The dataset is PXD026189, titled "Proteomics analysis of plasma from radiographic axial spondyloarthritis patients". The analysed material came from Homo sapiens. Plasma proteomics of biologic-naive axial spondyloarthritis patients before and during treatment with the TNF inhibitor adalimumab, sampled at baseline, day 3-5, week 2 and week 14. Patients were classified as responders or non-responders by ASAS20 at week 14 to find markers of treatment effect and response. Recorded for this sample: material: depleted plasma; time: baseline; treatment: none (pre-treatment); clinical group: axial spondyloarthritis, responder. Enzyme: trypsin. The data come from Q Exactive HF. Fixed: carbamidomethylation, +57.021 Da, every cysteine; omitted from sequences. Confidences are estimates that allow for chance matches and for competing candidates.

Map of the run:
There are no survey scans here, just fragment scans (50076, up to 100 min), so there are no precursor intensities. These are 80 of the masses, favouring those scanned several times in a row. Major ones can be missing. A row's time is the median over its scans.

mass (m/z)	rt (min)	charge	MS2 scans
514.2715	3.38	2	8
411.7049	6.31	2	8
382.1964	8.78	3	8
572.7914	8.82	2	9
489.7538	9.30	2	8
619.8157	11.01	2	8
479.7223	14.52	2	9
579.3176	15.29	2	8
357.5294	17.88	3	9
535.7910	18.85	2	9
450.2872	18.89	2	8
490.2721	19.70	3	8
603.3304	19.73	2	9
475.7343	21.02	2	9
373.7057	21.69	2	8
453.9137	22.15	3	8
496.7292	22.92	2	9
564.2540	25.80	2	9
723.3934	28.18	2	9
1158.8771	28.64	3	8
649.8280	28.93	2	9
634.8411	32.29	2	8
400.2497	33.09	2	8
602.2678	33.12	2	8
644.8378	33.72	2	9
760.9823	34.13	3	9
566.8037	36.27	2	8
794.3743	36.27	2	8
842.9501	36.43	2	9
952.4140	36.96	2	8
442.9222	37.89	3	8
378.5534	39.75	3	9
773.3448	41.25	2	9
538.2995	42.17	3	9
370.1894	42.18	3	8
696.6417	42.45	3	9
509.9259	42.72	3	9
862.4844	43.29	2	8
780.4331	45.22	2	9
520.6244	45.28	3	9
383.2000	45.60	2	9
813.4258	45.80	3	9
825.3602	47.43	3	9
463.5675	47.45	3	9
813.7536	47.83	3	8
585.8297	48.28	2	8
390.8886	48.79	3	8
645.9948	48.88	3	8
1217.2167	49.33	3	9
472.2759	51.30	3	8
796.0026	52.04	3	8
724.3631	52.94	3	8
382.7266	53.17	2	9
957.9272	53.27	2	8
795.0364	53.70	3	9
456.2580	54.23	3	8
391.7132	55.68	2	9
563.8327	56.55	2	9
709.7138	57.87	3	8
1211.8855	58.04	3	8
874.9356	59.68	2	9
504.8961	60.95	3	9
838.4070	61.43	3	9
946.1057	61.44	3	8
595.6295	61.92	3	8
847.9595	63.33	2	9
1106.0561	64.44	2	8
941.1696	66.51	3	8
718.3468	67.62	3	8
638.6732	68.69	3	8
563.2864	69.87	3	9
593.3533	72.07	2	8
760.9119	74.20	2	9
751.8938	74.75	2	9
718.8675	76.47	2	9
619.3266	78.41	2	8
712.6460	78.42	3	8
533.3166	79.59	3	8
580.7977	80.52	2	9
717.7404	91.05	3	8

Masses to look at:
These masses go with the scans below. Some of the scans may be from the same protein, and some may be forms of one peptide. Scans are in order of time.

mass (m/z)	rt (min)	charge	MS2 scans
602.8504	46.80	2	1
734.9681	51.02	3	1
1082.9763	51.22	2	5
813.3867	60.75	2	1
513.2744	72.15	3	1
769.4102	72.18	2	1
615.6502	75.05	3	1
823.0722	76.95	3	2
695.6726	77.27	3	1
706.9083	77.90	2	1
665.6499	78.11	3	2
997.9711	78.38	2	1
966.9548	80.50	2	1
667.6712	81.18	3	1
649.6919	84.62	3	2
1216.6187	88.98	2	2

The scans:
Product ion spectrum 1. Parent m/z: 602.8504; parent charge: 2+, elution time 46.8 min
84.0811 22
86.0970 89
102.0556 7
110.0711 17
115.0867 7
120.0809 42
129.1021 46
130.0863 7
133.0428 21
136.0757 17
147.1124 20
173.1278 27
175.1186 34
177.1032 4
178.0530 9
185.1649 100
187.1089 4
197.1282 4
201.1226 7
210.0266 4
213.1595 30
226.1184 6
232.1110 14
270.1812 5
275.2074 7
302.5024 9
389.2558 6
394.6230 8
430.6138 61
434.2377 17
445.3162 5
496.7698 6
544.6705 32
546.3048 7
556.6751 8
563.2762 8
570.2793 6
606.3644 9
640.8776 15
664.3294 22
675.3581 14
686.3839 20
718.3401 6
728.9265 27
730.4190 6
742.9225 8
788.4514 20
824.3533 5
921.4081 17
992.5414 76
Marked peaks: 185.1649 [a2] | 86.0970 [imm. L/I] | 992.5414 [y9] | 129.1021 [y1-H2O] | 120.0809 [imm. F] | 213.1595 [b2] | 84.0811 [imm. K-NH3] | 788.4514 [y7] | 147.1124 [y1] | 546.3048 [y10++] | 275.2074 [y2] | 130.0863 [y1-NH3] | 496.7698 [y9++] | 270.1812 [b3] | 445.3162 [y4]
Sequences that fit: {"LVGFIDDAVKK": 0.99}
Protein: Apolipoprotein B-100 (APOB, P04114)

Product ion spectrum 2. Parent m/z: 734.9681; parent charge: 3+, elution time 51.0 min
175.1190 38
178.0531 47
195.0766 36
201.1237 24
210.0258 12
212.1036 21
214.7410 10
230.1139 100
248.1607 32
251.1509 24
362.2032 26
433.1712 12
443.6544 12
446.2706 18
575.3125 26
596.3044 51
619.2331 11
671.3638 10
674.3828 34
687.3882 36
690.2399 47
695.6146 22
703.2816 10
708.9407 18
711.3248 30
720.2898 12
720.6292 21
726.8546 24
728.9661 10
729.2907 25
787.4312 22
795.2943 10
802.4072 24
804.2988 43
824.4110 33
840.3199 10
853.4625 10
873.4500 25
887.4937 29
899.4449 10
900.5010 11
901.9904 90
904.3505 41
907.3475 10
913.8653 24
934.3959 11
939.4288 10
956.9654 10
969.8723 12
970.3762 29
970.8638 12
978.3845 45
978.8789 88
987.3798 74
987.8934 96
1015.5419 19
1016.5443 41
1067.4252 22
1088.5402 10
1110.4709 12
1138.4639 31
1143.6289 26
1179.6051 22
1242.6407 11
Marked peaks: 230.1139 [b2] | 978.8789 [y16-NH3++] | 987.3798 [y16++] | 596.3044 [y5] | 978.3845 [y16-H2O++] | 824.4110 [y7] | 248.1607 [y2] | 711.3248 [y6] | 362.2032 [y3] | 729.2907 [parent-NH3+++] | 913.8653 [y15++] | 212.1036 [b2-H2O] | 728.9661 [parent-H2O+++] | 939.4288 [y8]
Sequences that fit: {"TQFNNNEYSQDLDAYNTK with a calcium ion in place of two protons (+37.947 Da) (unlocalised)": 0.40}
Protein: Apolipoprotein B-100 (APOB, P04114), if the peptide is right

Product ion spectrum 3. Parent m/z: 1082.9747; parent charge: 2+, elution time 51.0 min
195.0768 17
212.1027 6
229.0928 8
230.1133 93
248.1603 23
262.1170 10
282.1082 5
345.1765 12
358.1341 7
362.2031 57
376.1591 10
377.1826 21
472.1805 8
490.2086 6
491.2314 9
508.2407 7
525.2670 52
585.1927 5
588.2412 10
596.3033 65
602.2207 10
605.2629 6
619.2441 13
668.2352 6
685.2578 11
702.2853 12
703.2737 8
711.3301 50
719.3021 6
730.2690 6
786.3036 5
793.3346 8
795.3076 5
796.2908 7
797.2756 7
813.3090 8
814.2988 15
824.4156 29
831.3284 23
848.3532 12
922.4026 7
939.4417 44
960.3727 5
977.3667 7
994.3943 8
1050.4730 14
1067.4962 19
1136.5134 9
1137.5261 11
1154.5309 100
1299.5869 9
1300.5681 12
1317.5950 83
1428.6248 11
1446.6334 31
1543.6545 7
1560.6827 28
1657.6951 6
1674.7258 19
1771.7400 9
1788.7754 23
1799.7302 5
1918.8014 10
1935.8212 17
Marked peaks: 1154.5309 [y10] | 230.1133 [b2] | 1317.5950 [y11] | 596.3033 [y5] | 362.2031 [y3] | 525.2670 [y4] | 711.3301 [y6] | 939.4417 [y8] | 1446.6334 [y12] | 824.4156 [y7] | 1560.6827 [y13] | 248.1603 [y2] | 1788.7754 [y15] | 831.3284 [b7-NH3] | 377.1826 [b3] | 1674.7258 [y14] | 1067.4962 [y9] | 1935.8212 [y16] | 1050.4730 [y9-NH3] | 848.3532 [b7] | 702.2853 [b6-NH3] | 1300.5681 [y11-NH3] | 345.1765 [y3-NH3] | 1428.6248 [y12-H2O] | 1137.5261 [y10-H2O M+1] | 1918.8014 [y16-NH3] | 262.1170 [int(FN)] | 588.2412 [b5-NH3] | 376.1591 [int(FNN)] | 1299.5869 [y11-H2O] | 1771.7400 [y15-NH3] | 1136.5134 [y10-H2O] | 994.3943 [b8-NH3] | 472.1805 [int(NNNE)] | 229.0928 [int(NN)] | 508.2407 [y4-NH3] | 1543.6545 [y13-NH3] | 358.1341 [int(NNE)] | 605.2629 [b5] | 1657.6951 [y14-NH3] | 212.1027 [b2-H2O] | 719.3021 [b6]
Sequences that fit: {"TQFNNNEYSQDLDAYNTK": 0.99}
Protein: Apolipoprotein B-100 (APOB, P04114)

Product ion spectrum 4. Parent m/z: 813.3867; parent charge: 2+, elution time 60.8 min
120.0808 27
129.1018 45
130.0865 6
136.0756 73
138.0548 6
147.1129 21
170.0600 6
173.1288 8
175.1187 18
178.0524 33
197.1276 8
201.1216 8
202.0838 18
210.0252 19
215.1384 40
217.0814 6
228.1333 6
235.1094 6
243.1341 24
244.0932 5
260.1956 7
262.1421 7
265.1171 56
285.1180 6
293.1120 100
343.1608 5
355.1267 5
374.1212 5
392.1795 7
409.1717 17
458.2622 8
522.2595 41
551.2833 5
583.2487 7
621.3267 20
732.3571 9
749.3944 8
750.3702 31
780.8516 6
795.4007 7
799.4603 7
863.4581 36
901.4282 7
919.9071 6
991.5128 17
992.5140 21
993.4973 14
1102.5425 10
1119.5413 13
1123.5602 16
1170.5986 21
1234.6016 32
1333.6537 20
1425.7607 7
Marked peaks: 293.1120 [b2] | 136.0756 [imm. Y] | 265.1171 [a2] | 129.1018 [y1-H2O] | 522.2595 [y4] | 215.1384 [int(IQ[+0.9840]-CO)] | 863.4581 [y7] | 1234.6016 [y10] | 750.3702 [y6] | 243.1341 [int(IQ[+0.9840])] | 147.1129 [y1] | 1170.5986 [y10-CH4SO] | 992.5140 [y8 M+1] | 621.3267 [y5] | 1333.6537 [y11] | 409.1717 [y3] | 991.5128 [y8] | 1102.5425 [y9-NH3] | 732.3571 [y6-H2O] | 458.2622 [y4-CH4SO] | 262.1421 [y2] | 799.4603 [y7-CH4SO] | 392.1795 [b3] | 130.0865 [y1-NH3] | 551.2833 [y9-H2O++] | 244.0932 [int(DQ)] | 343.1608 [int(VDQ)]
Sequences that fit: {"YEVDQQIQ[+0.9840]VLM[+15.9949]DK": 0.98}
Protein: Apolipoprotein B-100 (APOB, P04114)

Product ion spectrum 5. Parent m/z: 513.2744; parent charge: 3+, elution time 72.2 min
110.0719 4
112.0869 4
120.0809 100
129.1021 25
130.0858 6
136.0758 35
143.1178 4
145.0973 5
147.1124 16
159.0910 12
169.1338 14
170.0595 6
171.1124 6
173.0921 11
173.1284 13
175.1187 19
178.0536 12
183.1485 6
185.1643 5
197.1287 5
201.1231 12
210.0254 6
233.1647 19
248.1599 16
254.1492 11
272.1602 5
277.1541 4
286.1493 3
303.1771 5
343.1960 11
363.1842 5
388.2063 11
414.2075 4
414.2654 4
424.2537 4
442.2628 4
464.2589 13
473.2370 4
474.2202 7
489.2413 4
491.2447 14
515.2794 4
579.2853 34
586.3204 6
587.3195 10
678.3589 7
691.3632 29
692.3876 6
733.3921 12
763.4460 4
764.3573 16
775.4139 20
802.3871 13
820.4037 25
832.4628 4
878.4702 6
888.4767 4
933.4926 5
Marked peaks: 136.0758 [imm. Y] | 691.3632 [y6] | 129.1021 [y1-H2O] | 820.4037 [y7] | 147.1124 [y1] | 248.1599 [y2] | 491.2447 [y4] | 802.3871 [y7-H2O] | 254.1492 [b3-H2O] | 173.0921 [b2] | 343.1960 [b4] | 587.3195 [b6-H2O] | 474.2202 [y4-NH3] | 130.0858 [y1-NH3] | 586.3204 [y5-H2O] | 272.1602 [b3] | 145.0973 [a2] | 363.1842 [y3] | 933.4926 [y8] | 442.2628 [b5] | 424.2537 [b5-H2O] | 473.2370 [y4-H2O]
Sequences that fit: {"ATVAVYLESLQDTK": 0.99}
Protein: Apolipoprotein B-100 (APOB, P04114)

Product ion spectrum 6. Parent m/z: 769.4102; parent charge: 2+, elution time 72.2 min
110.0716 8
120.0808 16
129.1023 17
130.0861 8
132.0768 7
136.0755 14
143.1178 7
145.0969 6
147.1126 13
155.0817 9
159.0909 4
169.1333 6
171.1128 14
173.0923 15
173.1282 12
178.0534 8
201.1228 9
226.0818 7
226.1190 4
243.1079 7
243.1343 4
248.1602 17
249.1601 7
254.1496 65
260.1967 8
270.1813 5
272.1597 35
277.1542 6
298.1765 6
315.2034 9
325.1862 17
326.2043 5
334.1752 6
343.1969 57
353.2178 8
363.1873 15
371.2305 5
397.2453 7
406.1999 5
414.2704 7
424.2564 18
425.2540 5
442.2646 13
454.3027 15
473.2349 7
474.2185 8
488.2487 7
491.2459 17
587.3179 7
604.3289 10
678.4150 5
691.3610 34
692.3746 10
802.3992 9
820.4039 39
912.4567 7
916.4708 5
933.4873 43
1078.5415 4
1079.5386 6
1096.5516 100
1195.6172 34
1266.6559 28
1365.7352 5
Same neutral mass as scan 5, in a different charge state and at about the same time. Recurring here: that scan's b5, y1, y2, y3, y4, y6, y7 and y8.
Marked peaks: 1096.5516 [y9] | 254.1496 [b3-H2O] | 343.1969 [b4] | 933.4873 [y8] | 820.4039 [y7] | 272.1597 [b3] | 1195.6172 [y10] | 691.3610 [y6] | 1266.6559 [y11] | 424.2564 [b5-H2O] | 491.2459 [y4] | 325.1862 [b4-H2O] | 248.1602 [y2] | 129.1023 [y1-H2O] | 363.1873 [y3] | 173.0923 [b2] | 171.1128 [int(VA)] | 136.0755 [imm. Y] | 147.1126 [y1] | 442.2646 [b5] | 173.1282 [int(TV-CO)] | 604.3289 [y5] | 201.1228 [int(TV)] | 155.0817 [b2-H2O] | 802.3992 [y7-H2O] | 315.2034 [a4] | 474.2185 [y4-NH3] | 130.0861 [y1-NH3] | 414.2704 [a5] | 587.3179 [b6-H2O] | 473.2349 [y4-H2O] | 143.1178 [int(VA-CO)] | 249.1601 [int(YL-CO)] | 334.1752 [int(AVY)] | 145.0969 [a2] | 1079.5386 [y9-H2O M+1] | 277.1542 [int(YL)] | 270.1813 [int(VAV)] | 371.2305 [int(TVAV)] | 916.4708 [b9-H2O] | 1365.7352 [y12] | 406.1999 [int(YLE)] | 1078.5415 [y9-H2O] | 243.1343 [int(LE)]
Sequences that fit: {"ATVAVYLESLQDTK": 0.99}
Protein: Apolipoprotein B-100 (APOB, P04114)

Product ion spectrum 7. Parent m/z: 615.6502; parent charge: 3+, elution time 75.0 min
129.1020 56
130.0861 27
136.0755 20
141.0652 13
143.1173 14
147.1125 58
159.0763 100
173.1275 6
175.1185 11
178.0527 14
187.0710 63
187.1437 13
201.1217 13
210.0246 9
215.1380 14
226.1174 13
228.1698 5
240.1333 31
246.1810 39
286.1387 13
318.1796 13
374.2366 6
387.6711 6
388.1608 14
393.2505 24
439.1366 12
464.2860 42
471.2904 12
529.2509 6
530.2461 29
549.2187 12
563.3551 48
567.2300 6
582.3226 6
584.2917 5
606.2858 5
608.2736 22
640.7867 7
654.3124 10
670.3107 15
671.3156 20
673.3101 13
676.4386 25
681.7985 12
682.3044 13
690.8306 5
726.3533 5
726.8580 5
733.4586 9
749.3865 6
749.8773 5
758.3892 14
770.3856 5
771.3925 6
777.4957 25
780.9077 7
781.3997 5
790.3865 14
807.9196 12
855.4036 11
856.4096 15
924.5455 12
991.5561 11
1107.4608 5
Marked peaks: 159.0763 [a2] | 187.0710 [b2] | 147.1125 [y1] | 129.1020 [y1-H2O] | 563.3551 [y5] | 464.2860 [y4] | 246.1810 [y2] | 130.0861 [y1-NH3] | 676.4386 [y6] | 777.4957 [y7] | 393.2505 [y3] | 388.1608 [b7-NH3++] | 215.1380 [int(TI)] | 226.1174 [int(PQ)] | 318.1796 [int(VAF)] | 187.1437 [int(TI-CO)] | 286.1387 [b3] | 549.2187 [b5-H2O] | 924.5455 [y8] | 439.1366 [b4] | 387.6711 [b7-H2O++] | 582.3226 [y10-H2O++] | 567.2300 [b5] | 771.3925 [y13-H2O++] | 726.8580 [b13++] | 228.1698 [y2-H2O]
Sequences that fit: {"DAVEKPQEFTIVAFVK, carrying an aluminium ion in place of three protons (+23.958 Da) at an undetermined site": 0.90}
Protein: Apolipoprotein B-100 (APOB, P04114)

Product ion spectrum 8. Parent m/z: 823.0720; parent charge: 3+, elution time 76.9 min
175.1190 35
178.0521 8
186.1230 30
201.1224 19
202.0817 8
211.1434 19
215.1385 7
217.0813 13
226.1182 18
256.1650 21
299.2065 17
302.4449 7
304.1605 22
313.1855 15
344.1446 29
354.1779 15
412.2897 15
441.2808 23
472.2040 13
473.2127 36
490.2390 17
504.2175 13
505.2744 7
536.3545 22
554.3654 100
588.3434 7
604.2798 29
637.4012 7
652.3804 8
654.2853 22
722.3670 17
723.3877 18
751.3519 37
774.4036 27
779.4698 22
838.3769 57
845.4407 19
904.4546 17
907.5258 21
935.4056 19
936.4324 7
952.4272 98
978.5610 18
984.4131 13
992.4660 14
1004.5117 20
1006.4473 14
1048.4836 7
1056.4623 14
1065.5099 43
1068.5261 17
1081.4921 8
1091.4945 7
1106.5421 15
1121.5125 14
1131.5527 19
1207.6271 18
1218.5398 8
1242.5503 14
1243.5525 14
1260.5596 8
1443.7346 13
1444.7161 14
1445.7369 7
Marked peaks: no ion series assigned
Sequences that fit: unassigned

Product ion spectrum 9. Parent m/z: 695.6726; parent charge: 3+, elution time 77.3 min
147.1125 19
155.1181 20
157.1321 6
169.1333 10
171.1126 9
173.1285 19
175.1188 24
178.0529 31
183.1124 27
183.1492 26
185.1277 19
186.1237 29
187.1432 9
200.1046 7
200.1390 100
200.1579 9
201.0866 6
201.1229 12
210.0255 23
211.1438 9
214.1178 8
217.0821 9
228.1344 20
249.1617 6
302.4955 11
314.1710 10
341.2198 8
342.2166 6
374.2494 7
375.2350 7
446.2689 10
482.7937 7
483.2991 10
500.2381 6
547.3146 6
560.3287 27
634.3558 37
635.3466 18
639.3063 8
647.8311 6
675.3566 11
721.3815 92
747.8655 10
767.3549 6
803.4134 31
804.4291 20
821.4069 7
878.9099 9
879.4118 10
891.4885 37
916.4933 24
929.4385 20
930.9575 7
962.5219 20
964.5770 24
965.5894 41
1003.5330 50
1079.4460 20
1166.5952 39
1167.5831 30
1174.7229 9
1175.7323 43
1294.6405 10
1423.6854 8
Marked peaks: 200.1390 [a2] | 1003.5330 [y8] | 1166.5952 [y9] | 803.4134 [y6] | 560.3287 [y4] | 175.1188 [y1] | 916.4933 [y7] | 228.1344 [b2] | 929.4385 [y15++] | 675.3566 [y5] | 879.4118 [y14++ M+1] | 747.8655 [y12++] | 1294.6405 [y10] | 878.9099 [y14++] | 1423.6854 [y11] | 639.3063 [y10-NH3++] | 374.2494 [y3] | 821.4069 [y13++] | 647.8311 [y10++]
Sequences that fit: {"NLTDFAEQYSIQDWAKR": 0.99}
Protein: Apolipoprotein B-100 (APOB, P04114)

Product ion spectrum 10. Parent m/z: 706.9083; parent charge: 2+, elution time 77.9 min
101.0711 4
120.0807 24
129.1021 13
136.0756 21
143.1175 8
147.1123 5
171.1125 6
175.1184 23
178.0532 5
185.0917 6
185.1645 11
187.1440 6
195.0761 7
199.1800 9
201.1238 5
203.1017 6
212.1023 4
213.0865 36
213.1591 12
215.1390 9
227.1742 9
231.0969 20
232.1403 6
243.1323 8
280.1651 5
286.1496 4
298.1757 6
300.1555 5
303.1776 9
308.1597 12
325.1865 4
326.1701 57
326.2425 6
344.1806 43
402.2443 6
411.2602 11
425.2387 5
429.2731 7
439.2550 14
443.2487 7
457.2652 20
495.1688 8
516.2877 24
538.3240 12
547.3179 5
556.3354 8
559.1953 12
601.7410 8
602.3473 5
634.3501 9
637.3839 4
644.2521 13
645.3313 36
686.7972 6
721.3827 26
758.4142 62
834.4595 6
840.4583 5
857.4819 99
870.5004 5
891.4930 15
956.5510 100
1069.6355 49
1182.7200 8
Marked peaks: 956.5510 [y8] | 857.4819 [y7] | 758.4142 [y6] | 326.1701 [b3-H2O] | 1069.6355 [y9] | 344.1806 [b3] | 213.0865 [b2-H2O] | 645.3313 [y5] | 516.2877 [y4] | 175.1184 [y1] | 457.2652 [b4] | 231.0969 [b2] | 439.2550 [b4-H2O] | 538.3240 [b5-H2O] | 213.1591 [int(IV)] | 185.1645 [int(IV-CO)] | 227.1742 [int(II)] | 303.1776 [y2] | 199.1800 [int(II-CO)] | 215.1390 [int(TI)] | 243.1323 [int(LE)] | 556.3354 [b5] | 1182.7200 [y10] | 429.2731 [a4] | 187.1440 [int(TI-CO)] | 326.2425 [int(IIV)] | 203.1017 [a2] | 402.2443 [y3] | 840.4583 [y7-NH3] | 286.1496 [y2-NH3] | 101.0711 [imm. Q]
Sequences that fit: {"Q[+0.9840]TIIVVLENVQR": 0.99}
Protein: Apolipoprotein B-100 (APOB, P04114)

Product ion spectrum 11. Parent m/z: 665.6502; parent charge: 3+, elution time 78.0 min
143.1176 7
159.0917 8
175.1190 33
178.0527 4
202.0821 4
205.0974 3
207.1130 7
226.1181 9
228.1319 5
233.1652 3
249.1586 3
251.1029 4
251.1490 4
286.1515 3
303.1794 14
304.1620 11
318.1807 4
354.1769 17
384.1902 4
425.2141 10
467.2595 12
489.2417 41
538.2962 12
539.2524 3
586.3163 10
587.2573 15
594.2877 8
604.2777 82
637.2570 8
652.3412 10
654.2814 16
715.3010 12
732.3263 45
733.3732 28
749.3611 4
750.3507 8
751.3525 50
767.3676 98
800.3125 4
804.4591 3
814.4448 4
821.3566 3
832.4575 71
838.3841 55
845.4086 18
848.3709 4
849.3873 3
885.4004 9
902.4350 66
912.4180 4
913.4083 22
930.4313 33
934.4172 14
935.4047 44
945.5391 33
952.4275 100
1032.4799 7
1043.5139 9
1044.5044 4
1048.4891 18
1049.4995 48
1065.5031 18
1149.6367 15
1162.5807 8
Marked peaks: 952.4275 [y7] | 767.3676 [b7] | 604.2777 [y4] | 902.4350 [a8] | 838.3841 [y6] | 751.3525 [y5] | 935.4047 [y7-NH3] | 175.1190 [y1] | 930.4313 [b8] | 913.4083 [b8-NH3] | 1065.5031 [y8] | 1048.4891 [y8-NH3] | 354.1769 [int(PQQ)] | 654.2814 [int(PQQAND)] | 587.2573 [y4-NH3] | 934.4172 [y7-H2O] | 467.2595 [b4] | 538.2962 [b5] | 304.1620 [y2] | 425.2141 [int(PQQA)] | 652.3412 [b6] | 226.1181 [int(PQ)] | 1043.5139 [b9] | 159.0917 [imm. W] | 228.1319 [int(LN)] | 749.3611 [b7-H2O] | 202.0821 [int(NS)] | 912.4180 [b8-H2O] | 821.3566 [y6-NH3] | 286.1515 [y2-H2O]
Sequences that fit: {"LPQQANDYLNSFNWER": 0.99}
Protein: Apolipoprotein B-100 (APOB, P04114)

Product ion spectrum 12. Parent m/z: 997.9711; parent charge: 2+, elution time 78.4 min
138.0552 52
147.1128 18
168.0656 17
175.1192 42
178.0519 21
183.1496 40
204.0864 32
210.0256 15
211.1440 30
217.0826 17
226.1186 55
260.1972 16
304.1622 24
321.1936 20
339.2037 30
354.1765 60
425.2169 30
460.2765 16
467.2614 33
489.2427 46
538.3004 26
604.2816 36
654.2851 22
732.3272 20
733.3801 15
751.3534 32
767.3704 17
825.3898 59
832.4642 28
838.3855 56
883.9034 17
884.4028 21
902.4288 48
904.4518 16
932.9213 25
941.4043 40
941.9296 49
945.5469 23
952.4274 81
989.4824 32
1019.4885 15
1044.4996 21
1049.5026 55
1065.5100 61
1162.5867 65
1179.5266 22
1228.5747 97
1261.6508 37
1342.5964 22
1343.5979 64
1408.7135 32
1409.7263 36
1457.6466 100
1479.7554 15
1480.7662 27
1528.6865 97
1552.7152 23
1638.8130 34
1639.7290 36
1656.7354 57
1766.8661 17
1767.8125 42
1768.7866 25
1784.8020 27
The same neutral mass as scan 11, in a different charge state and at about the same time. Shared peaks include that scan's b7, y1, y2, y4, y5, y6, y7 and y8.
Marked peaks: 1457.6466 [y11] | 1228.5747 [y9] | 1528.6865 [y12] | 952.4274 [y7] | 1343.5979 [y10] | 1065.5100 [y8] | 354.1765 [int(PQQ)] | 1656.7354 [y13] | 838.3855 [y6] | 226.1186 [int(PQ)] | 175.1192 [y1] | 183.1496 [a2] | 604.2816 [y4] | 1639.7290 [y13-NH3] | 467.2614 [b4] | 751.3534 [y5] | 339.2037 [b3] | 211.1440 [b2] | 425.2169 [int(PQQA)] | 1784.8020 [y14] | 538.3004 [b5] | 932.9213 [y15-NH3++] | 304.1622 [y2] | 654.2851 [int(PQQAND)] | 884.4028 [y14-H2O++ M+1] | 321.1936 [b3-H2O] | 883.9034 [y14-H2O++] | 767.3704 [b7]
Sequences that fit: {"LPQQANDYLNSFNWER": 0.99}
Protein: Apolipoprotein B-100 (APOB, P04114)

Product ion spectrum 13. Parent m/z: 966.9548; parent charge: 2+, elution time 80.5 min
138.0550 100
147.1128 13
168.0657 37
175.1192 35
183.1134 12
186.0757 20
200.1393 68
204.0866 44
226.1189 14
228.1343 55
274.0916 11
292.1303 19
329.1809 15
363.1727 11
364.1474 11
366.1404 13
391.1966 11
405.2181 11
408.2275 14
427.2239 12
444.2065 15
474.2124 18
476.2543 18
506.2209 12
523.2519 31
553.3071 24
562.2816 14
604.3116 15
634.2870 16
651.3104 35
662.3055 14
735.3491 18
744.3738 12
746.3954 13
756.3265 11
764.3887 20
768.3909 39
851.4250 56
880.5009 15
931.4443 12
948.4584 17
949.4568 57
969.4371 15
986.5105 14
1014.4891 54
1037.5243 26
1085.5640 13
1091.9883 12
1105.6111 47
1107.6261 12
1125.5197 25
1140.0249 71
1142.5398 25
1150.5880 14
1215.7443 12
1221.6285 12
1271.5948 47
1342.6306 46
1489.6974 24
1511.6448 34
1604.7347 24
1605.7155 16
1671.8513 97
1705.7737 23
Relative to scan 9, this peptide measures about 152.10 Da lighter. The peaks in common include scan 9's b2. Moved by the same mass: scan 9's y4 to 408.2275 (y3 here), y5 to 523.2519 (y4 here), y6 to 651.3104 (y5 here), y7 to 764.3887 (y6 here), y8 to 851.4250 (y7 here).
Marked peaks: 200.1393 [a2] | 851.4250 [y7] | 228.1343 [b2] | 1014.4891 [y8] | 1271.5948 [y10] | 1342.6306 [y11] | 651.3104 [y5] | 523.2519 [y4] | 1142.5398 [y9] | 1125.5197 [y9-NH3] | 1604.7347 [y13] | 1489.6974 [y12] | 1705.7737 [y14] | 764.3887 [y6] | 634.2870 [y5-NH3] | 444.2065 [b4] | 329.1809 [b3] | 408.2275 [y3] | 662.3055 [b6] | 147.1128 [y1] | 506.2209 [y4-NH3] | 364.1474 [int(TDF)] | 391.1966 [y3-NH3]
Sequences that fit: {"NLTDFAEQYSIQDW[+3.9949]AK": 0.90}
Protein: Apolipoprotein B-100 (APOB, P04114)

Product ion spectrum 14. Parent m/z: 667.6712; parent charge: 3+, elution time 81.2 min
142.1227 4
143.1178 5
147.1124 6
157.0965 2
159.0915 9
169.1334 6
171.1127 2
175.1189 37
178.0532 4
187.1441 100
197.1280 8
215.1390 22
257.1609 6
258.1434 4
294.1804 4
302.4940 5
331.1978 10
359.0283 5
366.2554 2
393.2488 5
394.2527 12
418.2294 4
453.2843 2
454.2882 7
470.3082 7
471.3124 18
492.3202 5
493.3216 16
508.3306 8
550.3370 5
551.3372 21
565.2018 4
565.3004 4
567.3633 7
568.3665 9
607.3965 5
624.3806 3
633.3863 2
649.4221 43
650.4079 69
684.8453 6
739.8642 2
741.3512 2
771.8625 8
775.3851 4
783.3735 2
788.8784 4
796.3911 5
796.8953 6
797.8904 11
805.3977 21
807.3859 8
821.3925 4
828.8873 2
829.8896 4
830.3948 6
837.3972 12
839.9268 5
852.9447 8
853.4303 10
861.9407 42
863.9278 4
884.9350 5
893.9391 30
Marked peaks: no ion series assigned
Sequences that fit: no reliable match

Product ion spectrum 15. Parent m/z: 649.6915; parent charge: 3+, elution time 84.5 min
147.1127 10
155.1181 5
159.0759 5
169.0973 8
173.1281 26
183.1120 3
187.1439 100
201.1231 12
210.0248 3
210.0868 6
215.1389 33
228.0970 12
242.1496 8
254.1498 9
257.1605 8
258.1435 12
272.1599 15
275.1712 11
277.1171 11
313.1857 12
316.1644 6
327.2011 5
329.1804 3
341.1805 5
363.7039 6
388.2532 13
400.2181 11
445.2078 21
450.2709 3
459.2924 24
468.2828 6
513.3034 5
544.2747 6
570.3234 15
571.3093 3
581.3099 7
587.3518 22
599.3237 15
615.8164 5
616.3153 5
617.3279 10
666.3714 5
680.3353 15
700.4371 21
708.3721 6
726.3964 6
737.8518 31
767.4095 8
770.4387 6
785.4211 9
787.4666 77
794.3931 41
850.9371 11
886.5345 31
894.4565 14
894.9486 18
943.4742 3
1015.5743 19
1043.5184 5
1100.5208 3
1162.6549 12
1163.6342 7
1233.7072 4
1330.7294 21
Marked peaks: 187.1439 [a2] | 787.4666 [y7] | 215.1389 [b2] | 886.5345 [y8] | 173.1281 [int(SL-CO)] | 459.2924 [y4] | 587.3518 [y5] | 445.2078 [int(PAFE)] | 1330.7294 [y12] | 700.4371 [y6] | 1015.5743 [y9] | 599.3237 [b6-H2O] | 272.1599 [int(LGT)] | 570.3234 [y5-NH3] | 388.2532 [y3] | 201.1231 [int(SL)] | 258.1435 [y2-NH3] | 1162.6549 [y10] | 313.1857 [int(LQA)] | 275.1712 [y2] | 277.1171 [int(FE)] | 400.2181 [int(SLQA)] | 617.3279 [b6] | 147.1127 [y1] | 254.1498 [int(LGT-H2O)] | 785.4211 [b8] | 169.0973 [int(PA)] | 257.1605 [y2-H2O] | 767.4095 [b8-H2O] | 242.1496 [int(LQ)] | 316.1644 [int(PAF)] | 544.2747 [int(PAFEV)] | 770.4387 [y7-NH3] | 468.2828 [b5-H2O] | 1043.5184 [b10-H2O] | 159.0759 [int(GT)] | 183.1120 [int(SL-H2O)] | 329.1804 [int(SLQ)]
Sequences that fit: {"TILGTMPAFEVSLQALQK": 0.98}
Protein: Apolipoprotein B-100 (APOB, P04114)

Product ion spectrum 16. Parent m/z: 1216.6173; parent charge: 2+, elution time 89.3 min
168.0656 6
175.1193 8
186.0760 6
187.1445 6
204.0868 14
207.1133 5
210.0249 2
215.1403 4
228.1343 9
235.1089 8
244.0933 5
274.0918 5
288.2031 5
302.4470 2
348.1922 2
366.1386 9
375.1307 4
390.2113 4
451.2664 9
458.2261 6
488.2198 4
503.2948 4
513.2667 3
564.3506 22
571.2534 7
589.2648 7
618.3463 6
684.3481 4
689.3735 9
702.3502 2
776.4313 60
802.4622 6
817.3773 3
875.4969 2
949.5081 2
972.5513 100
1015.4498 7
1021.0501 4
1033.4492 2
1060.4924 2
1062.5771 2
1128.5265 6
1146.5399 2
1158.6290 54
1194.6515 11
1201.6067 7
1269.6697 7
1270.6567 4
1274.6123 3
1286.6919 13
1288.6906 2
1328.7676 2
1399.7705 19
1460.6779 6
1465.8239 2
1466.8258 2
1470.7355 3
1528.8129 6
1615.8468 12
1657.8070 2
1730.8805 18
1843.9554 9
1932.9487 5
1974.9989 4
Marked peaks: 972.5513 [y8] | 776.4313 [y6] | 1158.6290 [y9] | 564.3506 [y4] | 1399.7705 [y11] | 1730.8805 [y14] | 1286.6919 [y10] | 1615.8468 [y13] | 1843.9554 [y15] | 451.2664 [y3] | 175.1193 [y1] | 1015.4498 [b9-H2O] | 589.2648 [b5] | 1269.6697 [y10-NH3] | 571.2534 [b5-H2O] | 1460.6779 [b12] | 458.2261 [b4] | 1528.8129 [y12] | 187.1445 [a2] | 1128.5265 [b10-H2O] | 244.0933 [int(DQ)] | 288.2031 [y2] | 488.2198 [int(IDQM)] | 215.1403 [b2] | 375.1307 [int(DQM)] | 1974.9989 [y16] | 817.3773 [b7] | 1033.4492 [b9] | 1146.5399 [b10] | 875.4969 [y7] | 702.3502 [b6]
Sequences that fit: {"TIDQMLN[+0.9840]SELQWPVPDIYLR": 0.99}
Protein: Apolipoprotein B-100 (APOB, P04114)

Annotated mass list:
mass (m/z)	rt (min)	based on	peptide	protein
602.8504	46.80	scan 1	LVGFIDDAVKK	APOB
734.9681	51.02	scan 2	TQFNNNEYSQDLDAYNTK with a calcium ion in place of two protons (+37.947 Da) (unlocalised) (only a guess)	APOB, if the peptide is right
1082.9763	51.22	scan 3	TQFNNNEYSQDLDAYNTK	APOB
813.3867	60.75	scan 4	YEVDQQIQ[+0.9840]VLM[+15.9949]DK	APOB
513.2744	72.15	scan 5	ATVAVYLESLQDTK	APOB
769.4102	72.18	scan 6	ATVAVYLESLQDTK	APOB
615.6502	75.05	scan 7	DAVEKPQEFTIVAFVK, carrying an aluminium ion in place of three protons (+23.958 Da) at an undetermined site	APOB
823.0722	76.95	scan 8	unassigned	-
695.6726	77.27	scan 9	NLTDFAEQYSIQDWAKR	APOB
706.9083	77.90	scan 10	Q[+0.9840]TIIVVLENVQR	APOB
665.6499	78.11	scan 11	LPQQANDYLNSFNWER	APOB
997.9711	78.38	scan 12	LPQQANDYLNSFNWER	APOB
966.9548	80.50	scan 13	NLTDFAEQYSIQDW[+3.9949]AK	APOB
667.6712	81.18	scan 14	unassigned	-
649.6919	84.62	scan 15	TILGTMPAFEVSLQALQK	APOB
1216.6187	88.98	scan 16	TIDQMLN[+0.9840]SELQWPVPDIYLR	APOB

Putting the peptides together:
- Scans 1, 3, 4, 5, 6, 7, 9, 10, 11, 12, 13, 15 and 16: 11 peptides of Apolipoprotein B-100 (APOB, P04114). These scans cover residues 1985-2002, 2044-2059, 2086-2097, 2118-2133, 2348-2360, 2393-2403, 2475-2488, 2560-2576, 2592-2609 and 2675-2694 of its 4563 residues. Scan 2 may belong here too.